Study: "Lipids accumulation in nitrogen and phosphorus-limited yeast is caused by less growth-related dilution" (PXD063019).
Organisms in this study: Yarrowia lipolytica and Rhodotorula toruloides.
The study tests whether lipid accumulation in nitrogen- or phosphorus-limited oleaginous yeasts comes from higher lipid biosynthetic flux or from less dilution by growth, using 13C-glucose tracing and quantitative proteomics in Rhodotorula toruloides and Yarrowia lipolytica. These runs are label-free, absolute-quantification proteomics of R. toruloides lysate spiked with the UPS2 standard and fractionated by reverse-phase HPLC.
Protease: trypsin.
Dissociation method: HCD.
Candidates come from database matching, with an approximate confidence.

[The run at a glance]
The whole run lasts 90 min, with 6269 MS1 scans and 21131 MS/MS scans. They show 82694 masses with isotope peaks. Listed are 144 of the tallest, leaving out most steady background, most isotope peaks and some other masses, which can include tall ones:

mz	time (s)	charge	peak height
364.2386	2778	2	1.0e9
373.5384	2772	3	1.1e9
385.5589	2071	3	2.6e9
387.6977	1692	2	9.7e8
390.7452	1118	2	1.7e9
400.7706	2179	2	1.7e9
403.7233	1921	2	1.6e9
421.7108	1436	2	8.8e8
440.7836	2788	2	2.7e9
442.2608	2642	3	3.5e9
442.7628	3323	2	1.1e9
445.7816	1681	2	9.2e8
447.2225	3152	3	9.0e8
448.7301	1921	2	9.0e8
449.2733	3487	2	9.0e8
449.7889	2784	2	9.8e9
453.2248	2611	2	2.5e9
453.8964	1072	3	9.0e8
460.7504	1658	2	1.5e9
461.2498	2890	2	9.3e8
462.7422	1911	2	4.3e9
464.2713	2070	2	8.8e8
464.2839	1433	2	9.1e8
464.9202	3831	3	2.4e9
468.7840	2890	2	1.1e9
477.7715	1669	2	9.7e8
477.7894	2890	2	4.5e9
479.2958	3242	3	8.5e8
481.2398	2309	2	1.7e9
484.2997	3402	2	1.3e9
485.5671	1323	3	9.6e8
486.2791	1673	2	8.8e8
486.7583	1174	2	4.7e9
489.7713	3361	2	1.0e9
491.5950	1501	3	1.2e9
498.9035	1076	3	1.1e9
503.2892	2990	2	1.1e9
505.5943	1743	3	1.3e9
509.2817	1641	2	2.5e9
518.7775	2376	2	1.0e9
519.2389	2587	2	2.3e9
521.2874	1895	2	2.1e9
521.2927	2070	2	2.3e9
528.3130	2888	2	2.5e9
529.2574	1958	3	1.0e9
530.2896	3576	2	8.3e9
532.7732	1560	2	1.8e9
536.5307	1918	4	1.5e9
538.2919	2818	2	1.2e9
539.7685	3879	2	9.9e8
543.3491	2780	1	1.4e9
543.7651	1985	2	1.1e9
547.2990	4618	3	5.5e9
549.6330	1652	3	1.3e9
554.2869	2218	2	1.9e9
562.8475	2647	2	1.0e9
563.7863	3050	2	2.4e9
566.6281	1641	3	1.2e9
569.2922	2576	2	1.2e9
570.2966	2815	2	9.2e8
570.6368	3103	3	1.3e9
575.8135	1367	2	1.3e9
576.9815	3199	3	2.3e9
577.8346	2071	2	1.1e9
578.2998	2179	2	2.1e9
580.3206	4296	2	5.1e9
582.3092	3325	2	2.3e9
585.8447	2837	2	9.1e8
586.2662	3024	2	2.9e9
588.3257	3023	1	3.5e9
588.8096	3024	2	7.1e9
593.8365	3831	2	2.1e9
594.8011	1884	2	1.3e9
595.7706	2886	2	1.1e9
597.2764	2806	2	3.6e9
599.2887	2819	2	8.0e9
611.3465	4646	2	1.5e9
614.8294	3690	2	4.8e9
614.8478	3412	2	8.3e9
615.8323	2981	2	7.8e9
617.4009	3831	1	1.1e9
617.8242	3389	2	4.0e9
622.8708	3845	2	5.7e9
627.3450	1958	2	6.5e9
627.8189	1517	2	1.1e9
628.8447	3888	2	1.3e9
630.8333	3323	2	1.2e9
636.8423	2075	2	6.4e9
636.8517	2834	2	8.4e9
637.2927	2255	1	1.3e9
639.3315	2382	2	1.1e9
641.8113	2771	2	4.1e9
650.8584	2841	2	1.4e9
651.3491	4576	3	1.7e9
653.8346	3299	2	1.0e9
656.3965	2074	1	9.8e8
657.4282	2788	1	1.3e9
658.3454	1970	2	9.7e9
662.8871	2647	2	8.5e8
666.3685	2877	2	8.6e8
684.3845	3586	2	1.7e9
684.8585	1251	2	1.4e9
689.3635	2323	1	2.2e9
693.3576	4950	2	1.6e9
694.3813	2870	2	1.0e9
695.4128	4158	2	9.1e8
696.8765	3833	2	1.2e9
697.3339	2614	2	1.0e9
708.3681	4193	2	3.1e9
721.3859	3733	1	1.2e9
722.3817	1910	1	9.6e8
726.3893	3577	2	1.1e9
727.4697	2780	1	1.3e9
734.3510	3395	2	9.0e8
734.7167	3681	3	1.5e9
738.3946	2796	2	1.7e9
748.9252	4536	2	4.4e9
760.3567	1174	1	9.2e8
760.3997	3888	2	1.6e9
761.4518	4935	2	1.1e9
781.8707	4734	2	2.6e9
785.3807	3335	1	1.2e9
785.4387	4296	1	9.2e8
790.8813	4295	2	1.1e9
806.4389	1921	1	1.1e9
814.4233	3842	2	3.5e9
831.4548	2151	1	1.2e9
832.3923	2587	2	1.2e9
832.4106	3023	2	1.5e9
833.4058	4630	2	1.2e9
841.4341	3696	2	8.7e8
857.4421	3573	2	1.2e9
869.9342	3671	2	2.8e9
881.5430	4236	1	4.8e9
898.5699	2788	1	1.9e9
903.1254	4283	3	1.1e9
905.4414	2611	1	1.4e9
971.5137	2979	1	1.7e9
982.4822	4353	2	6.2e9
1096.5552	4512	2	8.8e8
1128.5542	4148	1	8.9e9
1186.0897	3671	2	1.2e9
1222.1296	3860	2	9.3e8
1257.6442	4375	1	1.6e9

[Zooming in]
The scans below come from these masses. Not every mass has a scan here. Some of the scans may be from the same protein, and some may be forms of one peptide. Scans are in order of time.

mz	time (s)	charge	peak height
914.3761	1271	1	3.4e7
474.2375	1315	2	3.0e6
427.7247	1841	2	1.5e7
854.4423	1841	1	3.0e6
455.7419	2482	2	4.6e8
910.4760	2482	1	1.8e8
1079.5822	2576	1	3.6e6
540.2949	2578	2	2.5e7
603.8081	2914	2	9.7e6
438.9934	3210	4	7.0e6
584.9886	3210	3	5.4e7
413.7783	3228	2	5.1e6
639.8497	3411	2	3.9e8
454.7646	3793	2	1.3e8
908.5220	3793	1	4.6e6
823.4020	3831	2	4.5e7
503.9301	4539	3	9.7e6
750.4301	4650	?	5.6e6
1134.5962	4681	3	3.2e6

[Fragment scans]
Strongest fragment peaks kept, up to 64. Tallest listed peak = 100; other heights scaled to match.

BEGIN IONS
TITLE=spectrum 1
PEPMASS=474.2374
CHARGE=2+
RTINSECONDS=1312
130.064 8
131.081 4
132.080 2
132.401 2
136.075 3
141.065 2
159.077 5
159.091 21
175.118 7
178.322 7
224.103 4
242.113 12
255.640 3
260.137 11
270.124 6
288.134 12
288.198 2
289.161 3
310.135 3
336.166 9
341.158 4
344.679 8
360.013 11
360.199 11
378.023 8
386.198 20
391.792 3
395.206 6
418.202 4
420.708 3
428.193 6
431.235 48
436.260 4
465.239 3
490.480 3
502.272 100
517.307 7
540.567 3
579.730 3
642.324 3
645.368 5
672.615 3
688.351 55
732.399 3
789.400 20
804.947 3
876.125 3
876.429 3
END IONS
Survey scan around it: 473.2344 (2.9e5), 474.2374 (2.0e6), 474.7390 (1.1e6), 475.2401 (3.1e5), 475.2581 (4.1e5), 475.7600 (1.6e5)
Sequence: ASTWAAANR
Probability correct: 0.99
From: mRNA export factor GLE1 (FGENESH: predicted gene_10.88, A0A0K3CLS9)
Explained peaks: 131.08 -> a2; 141.07 -> b2-H2O; 159.08 -> b2; 159.09 -> imm. W; 175.12 -> y1; 242.11 -> b3-H2O; 260.14 -> int TW-CO; 270.12 -> int TW-H2O; 288.13 -> int TW; 289.16 -> y2; 336.17 -> y6-NH3(2+); 344.68 -> y6(2+); 360.20 -> y3; 386.20 -> y7-H2O(2+); 395.21 -> y7(2+); 428.19 -> b4-H2O; 431.24 -> y4; 502.27 -> y5; 688.35 -> y6; 789.40 -> y7; 876.43 -> y8

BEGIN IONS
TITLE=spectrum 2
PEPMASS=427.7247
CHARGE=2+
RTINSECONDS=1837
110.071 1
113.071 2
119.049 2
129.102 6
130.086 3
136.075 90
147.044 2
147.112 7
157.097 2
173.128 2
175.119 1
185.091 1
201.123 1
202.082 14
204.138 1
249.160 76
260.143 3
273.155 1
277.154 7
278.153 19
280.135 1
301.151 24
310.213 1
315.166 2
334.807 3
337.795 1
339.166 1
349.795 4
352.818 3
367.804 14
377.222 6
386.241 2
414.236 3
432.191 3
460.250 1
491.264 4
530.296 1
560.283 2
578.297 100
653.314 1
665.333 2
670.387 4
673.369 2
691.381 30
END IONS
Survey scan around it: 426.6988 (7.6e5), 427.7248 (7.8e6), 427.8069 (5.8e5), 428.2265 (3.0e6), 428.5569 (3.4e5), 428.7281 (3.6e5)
Sequence: YISNVMK
Probability correct: 0.98
From: Mitotic spindle assembly checkpoint protein MAD2 (Rt10032_c02g0685, A0A511K8I8)
Explained peaks: 129.10 -> y1-H2O; 130.09 -> y1-NH3; 136.08 -> imm. Y; 147.11 -> y1; 173.13 -> int IS-CO; 201.12 -> int IS; 202.08 -> int SN; 249.16 -> a2; 260.14 -> y2-H2O; 277.15 -> b2; 278.15 -> y2; 301.15 -> int SNV; 315.17 -> int ISN; 377.22 -> y3; 414.24 -> int ISNV; 432.19 -> int SNVM; 491.26 -> y4; 578.30 -> y5; 673.37 -> y6-H2O; 691.38 -> y6

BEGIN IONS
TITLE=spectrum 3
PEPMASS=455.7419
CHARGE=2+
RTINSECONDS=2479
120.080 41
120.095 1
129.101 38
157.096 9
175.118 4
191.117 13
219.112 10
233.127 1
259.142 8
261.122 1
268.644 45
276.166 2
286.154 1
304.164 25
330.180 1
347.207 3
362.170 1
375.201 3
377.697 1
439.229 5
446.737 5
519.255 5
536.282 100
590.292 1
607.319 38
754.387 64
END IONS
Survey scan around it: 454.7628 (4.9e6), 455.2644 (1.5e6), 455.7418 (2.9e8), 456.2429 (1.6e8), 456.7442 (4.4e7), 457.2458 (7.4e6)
Sequence: GVFAPYTR
Probability correct: 0.99
From: Saccharopine dehydrogenase [NADP(+), L-glutamate-forming] (AAT19DRAFT_16833, A0A2T0A4G7)
Explained peaks: 120.08 -> imm. F; 129.10 -> a2; 157.10 -> b2; 175.12 -> y1; 191.12 -> int FA-CO; 219.11 -> int FA; 233.13 -> int PY-CO; 259.14 -> y2-NH3; 261.12 -> int PY; 268.64 -> y4(2+); 276.17 -> y2; 286.15 -> b3-H2O; 304.16 -> b3; 347.21 -> a4; 362.17 -> int PYT; 375.20 -> b4; 377.70 -> y6(2+); 439.23 -> y3; 446.74 -> parent-H2O(2+); 519.26 -> y4-NH3; 536.28 -> y4; 590.29 -> y5-NH3; 607.32 -> y5; 754.39 -> y6

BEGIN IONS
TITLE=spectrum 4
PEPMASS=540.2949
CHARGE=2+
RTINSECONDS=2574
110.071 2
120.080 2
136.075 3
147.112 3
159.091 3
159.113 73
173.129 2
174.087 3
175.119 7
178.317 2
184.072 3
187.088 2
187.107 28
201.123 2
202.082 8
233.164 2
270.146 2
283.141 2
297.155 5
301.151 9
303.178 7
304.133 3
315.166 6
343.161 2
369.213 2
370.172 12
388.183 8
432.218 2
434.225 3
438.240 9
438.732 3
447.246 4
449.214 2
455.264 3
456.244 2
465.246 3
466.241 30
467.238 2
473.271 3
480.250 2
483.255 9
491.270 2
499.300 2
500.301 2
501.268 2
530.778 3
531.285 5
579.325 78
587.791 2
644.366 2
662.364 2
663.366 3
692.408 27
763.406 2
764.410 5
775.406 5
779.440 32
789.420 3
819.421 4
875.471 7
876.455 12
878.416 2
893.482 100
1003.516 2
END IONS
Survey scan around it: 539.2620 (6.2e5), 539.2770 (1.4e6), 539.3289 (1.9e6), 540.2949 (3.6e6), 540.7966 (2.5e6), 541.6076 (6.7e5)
Sequence: SVNSILYQR
Probability correct: 0.99
From: Mitotic spindle assembly checkpoint protein MAD2 (Rt10032_c02g0685, A0A511K8I8)
Explained peaks: 136.08 -> imm. Y; 159.11 -> a2; 173.13 -> int SI-CO; 174.09 -> int NS-CO; 175.12 -> y1; 184.07 -> int NS-H2O; 187.11 -> b2; 201.12 -> int SI; 202.08 -> int NS; 283.14 -> b3-H2O; 297.16 -> int NSI-H2O; 301.15 -> b3; 303.18 -> y2; 315.17 -> int NSI; 370.17 -> b4-H2O; 388.18 -> b4; 438.24 -> y7-H2O(2+); 438.73 -> y7-NH3(2+); 447.25 -> y7(2+); 449.21 -> y3-NH3; 466.24 -> y3; 473.27 -> a5; 483.26 -> b5-H2O; 501.27 -> b5; 531.29 -> parent-H2O(2+); 579.33 -> y4; 692.41 -> y5; 779.44 -> y6; 875.47 -> y7-H2O; 876.46 -> y7-NH3; 893.48 -> y7

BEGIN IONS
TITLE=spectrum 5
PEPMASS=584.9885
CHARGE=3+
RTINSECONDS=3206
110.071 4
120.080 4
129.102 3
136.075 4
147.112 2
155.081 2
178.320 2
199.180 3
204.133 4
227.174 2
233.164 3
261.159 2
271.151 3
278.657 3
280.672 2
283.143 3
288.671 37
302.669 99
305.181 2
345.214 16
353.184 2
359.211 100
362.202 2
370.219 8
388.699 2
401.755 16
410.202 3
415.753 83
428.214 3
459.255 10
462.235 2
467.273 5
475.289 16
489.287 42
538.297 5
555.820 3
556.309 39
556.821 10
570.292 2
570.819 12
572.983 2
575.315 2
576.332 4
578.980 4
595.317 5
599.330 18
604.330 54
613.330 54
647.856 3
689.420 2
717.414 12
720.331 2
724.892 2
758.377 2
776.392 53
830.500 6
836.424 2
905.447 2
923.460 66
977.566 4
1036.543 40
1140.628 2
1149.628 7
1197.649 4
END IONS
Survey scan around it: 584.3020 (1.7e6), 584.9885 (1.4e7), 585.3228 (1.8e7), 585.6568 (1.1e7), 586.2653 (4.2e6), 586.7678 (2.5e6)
Sequence: NRVPHLLFYGPPGTGK
Probability correct: 0.99
From: Replication factor C subunit 3 (FGENESH: predicted gene_5.155, A0A0K3CAH1)
Explained peaks: 110.07 -> imm. H; 120.08 -> imm. F; 129.10 -> y1-H2O; 136.08 -> imm. Y; 147.11 -> y1; 155.08 -> int GP; 199.18 -> int LL-CO; 204.13 -> y2; 227.17 -> int LL; 233.16 -> int LF-CO; 261.16 -> int LF; 271.15 -> b2; 278.66 -> y6(2+); 302.67 -> b5(2+); 305.18 -> y3; 353.18 -> int PPGT; 359.21 -> b6(2+); 362.20 -> y4; 370.22 -> b3; 388.70 -> y8(2+); 410.20 -> int PPGTG; 415.75 -> b7(2+); 459.26 -> y5; 462.24 -> y9(2+); 467.27 -> b4; 489.29 -> b8(2+); 538.30 -> y6-H2O; 556.31 -> y6; 570.82 -> b9(2+); 575.32 -> y11(2+); 576.33 -> a5; 578.98 -> parent-H2O(3+); 595.32 -> y7-H2O; 599.33 -> b10(2+); 604.33 -> b5; 613.33 -> y7; 647.86 -> b11(2+); 689.42 -> a6; 717.41 -> b6; 724.89 -> b13(2+); 758.38 -> y8-H2O; 776.39 -> y8; 830.50 -> b7; 905.45 -> y9-H2O; 923.46 -> y9; 977.57 -> b8; 1036.54 -> y10; 1140.63 -> b9; 1149.63 -> y11; 1197.65 -> b10

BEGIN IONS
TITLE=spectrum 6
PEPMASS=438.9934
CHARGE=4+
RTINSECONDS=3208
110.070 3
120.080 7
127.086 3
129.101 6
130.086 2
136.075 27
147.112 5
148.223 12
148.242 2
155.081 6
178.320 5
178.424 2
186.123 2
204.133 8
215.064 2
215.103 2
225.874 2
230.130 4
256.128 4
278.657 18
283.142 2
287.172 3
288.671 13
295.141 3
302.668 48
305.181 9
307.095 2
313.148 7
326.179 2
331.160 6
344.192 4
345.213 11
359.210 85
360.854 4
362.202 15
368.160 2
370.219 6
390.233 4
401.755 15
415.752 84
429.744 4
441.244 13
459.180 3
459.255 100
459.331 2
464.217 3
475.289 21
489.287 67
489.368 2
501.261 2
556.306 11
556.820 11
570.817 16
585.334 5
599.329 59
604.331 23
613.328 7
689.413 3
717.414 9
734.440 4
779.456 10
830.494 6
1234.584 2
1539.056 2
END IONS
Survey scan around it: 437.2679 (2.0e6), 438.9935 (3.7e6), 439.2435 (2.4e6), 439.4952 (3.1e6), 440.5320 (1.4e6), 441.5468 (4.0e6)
Same neutral mass as scan 5, at another charge and at about the same time. Shared peaks include scan 5's y1, y2, y3, y4, y5, y6, y6(2+) and y7.
Sequence: NRVPHLLFYGPPGTGK
Probability correct: 0.99
From: Replication factor C subunit 3 (FGENESH: predicted gene_5.155, A0A0K3CAH1)
Explained peaks: 110.07 -> imm. H; 120.08 -> imm. F; 127.09 -> int GP-CO; 129.10 -> y1-H2O; 130.09 -> y1-NH3; 136.08 -> imm. Y; 147.11 -> y1; 155.08 -> int GP; 186.12 -> y2-H2O; 204.13 -> y2; 230.13 -> y5(2+); 256.13 -> int PGT; 278.66 -> y6(2+); 287.17 -> y3-H2O; 302.67 -> b5(2+); 305.18 -> y3; 313.15 -> int PGTG; 344.19 -> y4-H2O; 359.21 -> b6(2+); 362.20 -> y4; 368.16 -> int FYG; 370.22 -> b3; 415.75 -> b7(2+); 441.24 -> y5-H2O; 459.26 -> y5; 489.29 -> b8(2+); 556.31 -> y6; 570.82 -> b9(2+); 599.33 -> b10(2+); 604.33 -> b5; 613.33 -> y7; 689.41 -> a6; 717.41 -> b6; 830.49 -> b7

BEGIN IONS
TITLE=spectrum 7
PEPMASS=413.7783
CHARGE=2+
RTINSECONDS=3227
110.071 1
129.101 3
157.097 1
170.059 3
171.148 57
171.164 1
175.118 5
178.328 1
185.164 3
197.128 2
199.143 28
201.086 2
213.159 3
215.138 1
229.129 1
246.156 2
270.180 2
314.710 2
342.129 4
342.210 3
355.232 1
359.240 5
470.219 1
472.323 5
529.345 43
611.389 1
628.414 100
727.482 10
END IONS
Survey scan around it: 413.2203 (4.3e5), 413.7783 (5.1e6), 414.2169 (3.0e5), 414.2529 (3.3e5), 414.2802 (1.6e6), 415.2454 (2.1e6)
Sequence: VVVGLLAR
Probability correct: 0.99
From: mRNA export factor GLE1 (FGENESH: predicted gene_10.88, A0A0K3CLS9)
Explained peaks: 129.10 -> int VG-CO; 157.10 -> int VG; 171.15 -> a2; 175.12 -> y1; 199.14 -> b2; 229.13 -> y2-NH3; 246.16 -> y2; 270.18 -> int VGL; 314.71 -> y6(2+); 342.21 -> y3-NH3; 355.23 -> b4; 359.24 -> y3; 472.32 -> y4; 529.35 -> y5; 611.39 -> y6-NH3; 628.41 -> y6; 727.48 -> y7

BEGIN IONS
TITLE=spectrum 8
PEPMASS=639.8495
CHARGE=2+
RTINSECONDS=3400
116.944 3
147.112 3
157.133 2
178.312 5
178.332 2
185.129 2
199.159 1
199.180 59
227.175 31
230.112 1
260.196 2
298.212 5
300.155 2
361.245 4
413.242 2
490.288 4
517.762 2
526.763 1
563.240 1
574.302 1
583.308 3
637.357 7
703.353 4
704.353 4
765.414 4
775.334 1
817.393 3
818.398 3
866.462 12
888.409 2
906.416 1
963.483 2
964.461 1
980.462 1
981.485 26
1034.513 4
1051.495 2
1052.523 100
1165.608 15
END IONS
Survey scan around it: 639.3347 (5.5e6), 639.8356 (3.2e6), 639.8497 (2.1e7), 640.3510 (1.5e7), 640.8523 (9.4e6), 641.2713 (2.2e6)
Sequence: ILADTQFETLK
Probability correct: 0.99
From: D-lactate dehydratase (FGENESH: predicted gene_1.512, A0A0K3CBY2)
Explained peaks: 147.11 -> y1; 157.13 -> int LA-CO; 185.13 -> int LA; 199.18 -> a2; 227.18 -> b2; 230.11 -> int TQ; 260.20 -> y2; 298.21 -> b3; 300.16 -> int LAD; 361.25 -> y3; 413.24 -> b4; 490.29 -> y4; 517.76 -> y9-H2O(2+); 526.76 -> y9(2+); 574.30 -> y10-H2O(2+); 583.31 -> y10(2+); 637.36 -> y5; 765.41 -> y6; 866.46 -> y7; 963.48 -> y8-H2O; 964.46 -> y8-NH3; 981.49 -> y8; 1034.51 -> y9-H2O; 1052.52 -> y9; 1165.61 -> y10

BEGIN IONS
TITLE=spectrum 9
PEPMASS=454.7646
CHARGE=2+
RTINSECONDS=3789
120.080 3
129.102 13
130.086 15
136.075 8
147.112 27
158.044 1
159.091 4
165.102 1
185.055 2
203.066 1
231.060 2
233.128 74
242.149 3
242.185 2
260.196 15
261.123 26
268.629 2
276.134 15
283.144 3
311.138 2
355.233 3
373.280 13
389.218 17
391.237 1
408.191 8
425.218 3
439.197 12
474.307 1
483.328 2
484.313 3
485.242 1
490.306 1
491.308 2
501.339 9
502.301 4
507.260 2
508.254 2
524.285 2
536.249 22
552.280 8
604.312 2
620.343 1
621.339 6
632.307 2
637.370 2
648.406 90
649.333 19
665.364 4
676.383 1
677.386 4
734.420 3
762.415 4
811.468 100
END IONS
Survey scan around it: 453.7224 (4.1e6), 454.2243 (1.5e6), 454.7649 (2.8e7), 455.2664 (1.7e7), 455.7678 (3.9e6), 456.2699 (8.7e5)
Sequence: PYFQLLK
Probability correct: 0.99
From: Saccharopine dehydrogenase [NADP(+), L-glutamate-forming] (AAT19DRAFT_16833, A0A2T0A4G7)
Explained peaks: 120.08 -> imm. F; 129.10 -> y1-H2O; 130.09 -> y1-NH3; 136.08 -> imm. Y; 147.11 -> y1; 233.13 -> a2; 242.15 -> int QL; 242.19 -> y2-H2O; 260.20 -> y2; 261.12 -> b2; 276.13 -> int FQ; 283.14 -> int YF-CO; 311.14 -> int YF; 355.23 -> int QLL; 373.28 -> y3; 389.22 -> int FQL; 408.19 -> b3; 439.20 -> int YFQ; 483.33 -> y4-H2O; 484.31 -> y4-NH3; 501.34 -> y4; 502.30 -> int FQLL; 508.25 -> a4; 536.25 -> b4; 552.28 -> int YFQL; 621.34 -> a5; 632.31 -> b5-NH3; 648.41 -> y5; 649.33 -> b5; 734.42 -> a6; 762.42 -> b6; 811.47 -> y6

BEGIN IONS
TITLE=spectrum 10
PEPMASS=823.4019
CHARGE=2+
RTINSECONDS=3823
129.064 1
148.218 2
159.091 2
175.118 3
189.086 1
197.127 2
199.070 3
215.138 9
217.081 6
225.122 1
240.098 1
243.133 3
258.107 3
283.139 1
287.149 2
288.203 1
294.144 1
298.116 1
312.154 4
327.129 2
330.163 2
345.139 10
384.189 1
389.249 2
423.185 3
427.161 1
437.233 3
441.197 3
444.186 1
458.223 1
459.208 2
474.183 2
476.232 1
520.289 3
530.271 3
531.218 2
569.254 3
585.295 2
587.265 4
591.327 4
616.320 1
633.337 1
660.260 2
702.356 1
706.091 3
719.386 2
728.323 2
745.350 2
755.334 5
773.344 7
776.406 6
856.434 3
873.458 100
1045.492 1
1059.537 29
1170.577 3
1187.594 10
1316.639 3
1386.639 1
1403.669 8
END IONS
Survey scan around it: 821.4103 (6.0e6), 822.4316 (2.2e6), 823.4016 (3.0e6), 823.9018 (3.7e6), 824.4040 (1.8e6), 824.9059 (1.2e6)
Sequence: EISEQWPGQAMTLR
Probability correct: 0.99
From: Saccharopine dehydrogenase [NADP(+), L-glutamate-forming] (AAT19DRAFT_16833, A0A2T0A4G7)
Explained peaks: 159.09 -> imm. W; 175.12 -> y1; 189.09 -> int SE-CO; 199.07 -> int SE-H2O; 215.14 -> a2; 217.08 -> int SE; 225.12 -> b2-H2O; 240.10 -> int EQ-H2O; 243.13 -> b2; 258.11 -> int EQ; 283.14 -> int PGQ; 288.20 -> y2; 312.15 -> b3-H2O; 327.13 -> int SEQ-H2O; 330.16 -> b3; 345.14 -> int SEQ; 389.25 -> y3; 437.23 -> y8(2+); 441.20 -> b4-H2O; 444.19 -> int EQW; 458.22 -> int ISEQ; 459.21 -> b4; 520.29 -> y4; 530.27 -> y9(2+); 531.22 -> int SEQW; 569.25 -> b5-H2O; 585.30 -> y10-H2O(2+); 587.27 -> b5; 591.33 -> y5; 702.36 -> y6-NH3; 719.39 -> y6; 745.35 -> a6; 755.33 -> b6-H2O; 773.34 -> b6; 776.41 -> y7; 856.43 -> y8-NH3; 873.46 -> y8; 1059.54 -> y9; 1170.58 -> y10-NH3; 1187.59 -> y10; 1316.64 -> y11; 1386.64 -> y12-NH3; 1403.67 -> y12

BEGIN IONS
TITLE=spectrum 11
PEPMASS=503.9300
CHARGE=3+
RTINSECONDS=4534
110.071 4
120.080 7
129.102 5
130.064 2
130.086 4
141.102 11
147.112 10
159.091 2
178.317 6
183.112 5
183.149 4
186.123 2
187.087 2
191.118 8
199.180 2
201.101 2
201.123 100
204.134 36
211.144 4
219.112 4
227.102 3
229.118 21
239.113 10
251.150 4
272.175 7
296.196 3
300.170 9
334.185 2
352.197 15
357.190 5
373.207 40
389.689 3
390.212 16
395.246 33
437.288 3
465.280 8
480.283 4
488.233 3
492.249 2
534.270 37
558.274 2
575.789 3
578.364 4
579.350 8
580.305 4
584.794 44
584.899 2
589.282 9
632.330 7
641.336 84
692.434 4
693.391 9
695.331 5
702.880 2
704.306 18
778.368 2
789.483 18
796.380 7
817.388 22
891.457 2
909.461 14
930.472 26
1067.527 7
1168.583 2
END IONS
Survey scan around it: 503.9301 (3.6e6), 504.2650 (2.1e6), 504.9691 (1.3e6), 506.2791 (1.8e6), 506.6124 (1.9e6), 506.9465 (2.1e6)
Sequence: DLITHLLDTDPEK
Probability correct: 0.99
From: BY PROTMAP: gi|342321383|gb|EGU13317.1| putative Serine/threonine-protein kinase [Rhodotorula glutinis ATCC 204091] (FGENESH: predicted gene_2.308, A0A0K3C8U6)
Explained peaks: 110.07 -> imm. H; 129.10 -> y1-H2O; 130.09 -> y1-NH3; 147.11 -> y1; 201.12 -> a2; 227.10 -> int PE; 229.12 -> b2; 239.11 -> int TH; 251.15 -> int HL; 334.19 -> int ITH-H2O; 352.20 -> int ITH; 373.21 -> y3; 465.28 -> int LITH; 488.23 -> y4; 534.27 -> y9(2+); 575.79 -> y10-H2O(2+); 580.31 -> b5; 584.79 -> y10(2+); 589.28 -> y5; 632.33 -> y11-H2O(2+); 641.34 -> y11(2+); 693.39 -> b6; 704.31 -> y6; 817.39 -> y7; 930.47 -> y8; 1067.53 -> y9; 1168.58 -> y10

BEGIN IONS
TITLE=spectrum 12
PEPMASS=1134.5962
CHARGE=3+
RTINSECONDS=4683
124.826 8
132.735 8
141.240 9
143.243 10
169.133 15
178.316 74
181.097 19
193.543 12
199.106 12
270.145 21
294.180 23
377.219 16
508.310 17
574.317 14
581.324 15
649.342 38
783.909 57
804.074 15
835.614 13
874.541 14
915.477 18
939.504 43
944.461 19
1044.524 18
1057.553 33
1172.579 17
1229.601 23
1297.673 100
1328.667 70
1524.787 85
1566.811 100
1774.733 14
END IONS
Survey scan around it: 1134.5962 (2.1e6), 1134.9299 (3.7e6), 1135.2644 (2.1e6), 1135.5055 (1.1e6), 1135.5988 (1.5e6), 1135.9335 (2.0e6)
Sequence: KGESISAAAEIDGVPVPTLPATPGVEANGVGEQIK
Probability correct: 0.90
From: D-lactate dehydratase (FGENESH: predicted gene_1.512, A0A0K3CBY2)
Explained peaks: 181.10 -> int PT-H2O; 199.11 -> int PT; 270.15 -> int PAT; 294.18 -> int PVP; 508.31 -> int PVPTL; 574.32 -> y5; 581.32 -> int PTLPAT; 649.34 -> y13(2+); 783.91 -> y16(2+); 939.50 -> y19(2+); 944.46 -> b10; 1044.52 -> y10; 1057.55 -> b11; 1172.58 -> b12; 1229.60 -> b13; 1297.67 -> y13; 1328.67 -> b14; 1524.79 -> b16; 1566.81 -> y16

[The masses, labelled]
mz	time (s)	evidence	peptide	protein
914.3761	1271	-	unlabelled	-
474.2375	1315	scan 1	ASTWAAANR	mRNA export factor GLE1 (A0A0K3CLS9)
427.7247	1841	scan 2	YISNVMK	Mitotic spindle assembly checkpoint protein MAD2 (A0A511K8I8)
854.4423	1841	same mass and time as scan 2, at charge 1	YISNVMK	Mitotic spindle assembly checkpoint protein MAD2 (A0A511K8I8)
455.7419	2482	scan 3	GVFAPYTR	Saccharopine dehydrogenase [NADP(+), L-glutamate-forming] (A0A2T0A4G7)
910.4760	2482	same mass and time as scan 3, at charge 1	GVFAPYTR	Saccharopine dehydrogenase [NADP(+), L-glutamate-forming] (A0A2T0A4G7)
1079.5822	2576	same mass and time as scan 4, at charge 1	SVNSILYQR	Mitotic spindle assembly checkpoint protein MAD2 (A0A511K8I8)
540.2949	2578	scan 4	SVNSILYQR	Mitotic spindle assembly checkpoint protein MAD2 (A0A511K8I8)
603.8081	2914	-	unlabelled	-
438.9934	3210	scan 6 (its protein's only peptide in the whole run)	NRVPHLLFYGPPGTGK	Replication factor C subunit 3 (A0A0K3CAH1) (rests on one peptide)
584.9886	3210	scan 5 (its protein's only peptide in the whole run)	NRVPHLLFYGPPGTGK	Replication factor C subunit 3 (A0A0K3CAH1) (rests on one peptide)
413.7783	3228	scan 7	VVVGLLAR	mRNA export factor GLE1 (A0A0K3CLS9)
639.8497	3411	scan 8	ILADTQFETLK	D-lactate dehydratase (A0A0K3CBY2)
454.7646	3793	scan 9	PYFQLLK	Saccharopine dehydrogenase [NADP(+), L-glutamate-forming] (A0A2T0A4G7)
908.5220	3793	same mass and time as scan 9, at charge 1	PYFQLLK	Saccharopine dehydrogenase [NADP(+), L-glutamate-forming] (A0A2T0A4G7)
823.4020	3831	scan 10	EISEQWPGQAMTLR	Saccharopine dehydrogenase [NADP(+), L-glutamate-forming] (A0A2T0A4G7)
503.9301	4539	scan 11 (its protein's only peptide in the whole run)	DLITHLLDTDPEK	BY PROTMAP: gi|342321383|gb|EGU13317.1| putative Serine/threonine-protein kinase [Rhodotorula glutinis ATCC 204091] (A0A0K3C8U6) (rests on one peptide)
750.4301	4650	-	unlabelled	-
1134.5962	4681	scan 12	KGESISAAAEIDGVPVPTLPATPGVEANGVGEQIK	D-lactate dehydratase (A0A0K3CBY2)

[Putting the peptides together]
- Scans 1 and 7: 2 peptides of mRNA export factor GLE1 (FGENESH: predicted gene_10.88, A0A0K3CLS9). These scans cover residues 180-188 and 458-465 of its 657 residues.
- Scans 2 and 4: 2 peptides of Mitotic spindle assembly checkpoint protein MAD2 (Rt10032_c02g0685, A0A511K8I8). These scans cover residues 27-35 and 64-70 of its 224 residues.
- Scans 3, 9 and 10: 3 peptides of Saccharopine dehydrogenase [NADP(+), L-glutamate-forming] (AAT19DRAFT_16833, A0A2T0A4G7). These scans cover residues 17-30, 182-188 and 720-727 of its 750 residues.
- Scans 8 and 12: 2 peptides of D-lactate dehydratase (FGENESH: predicted gene_1.512, A0A0K3CBY2). These scans cover residues 184-218 and 327-337 of its 462 residues.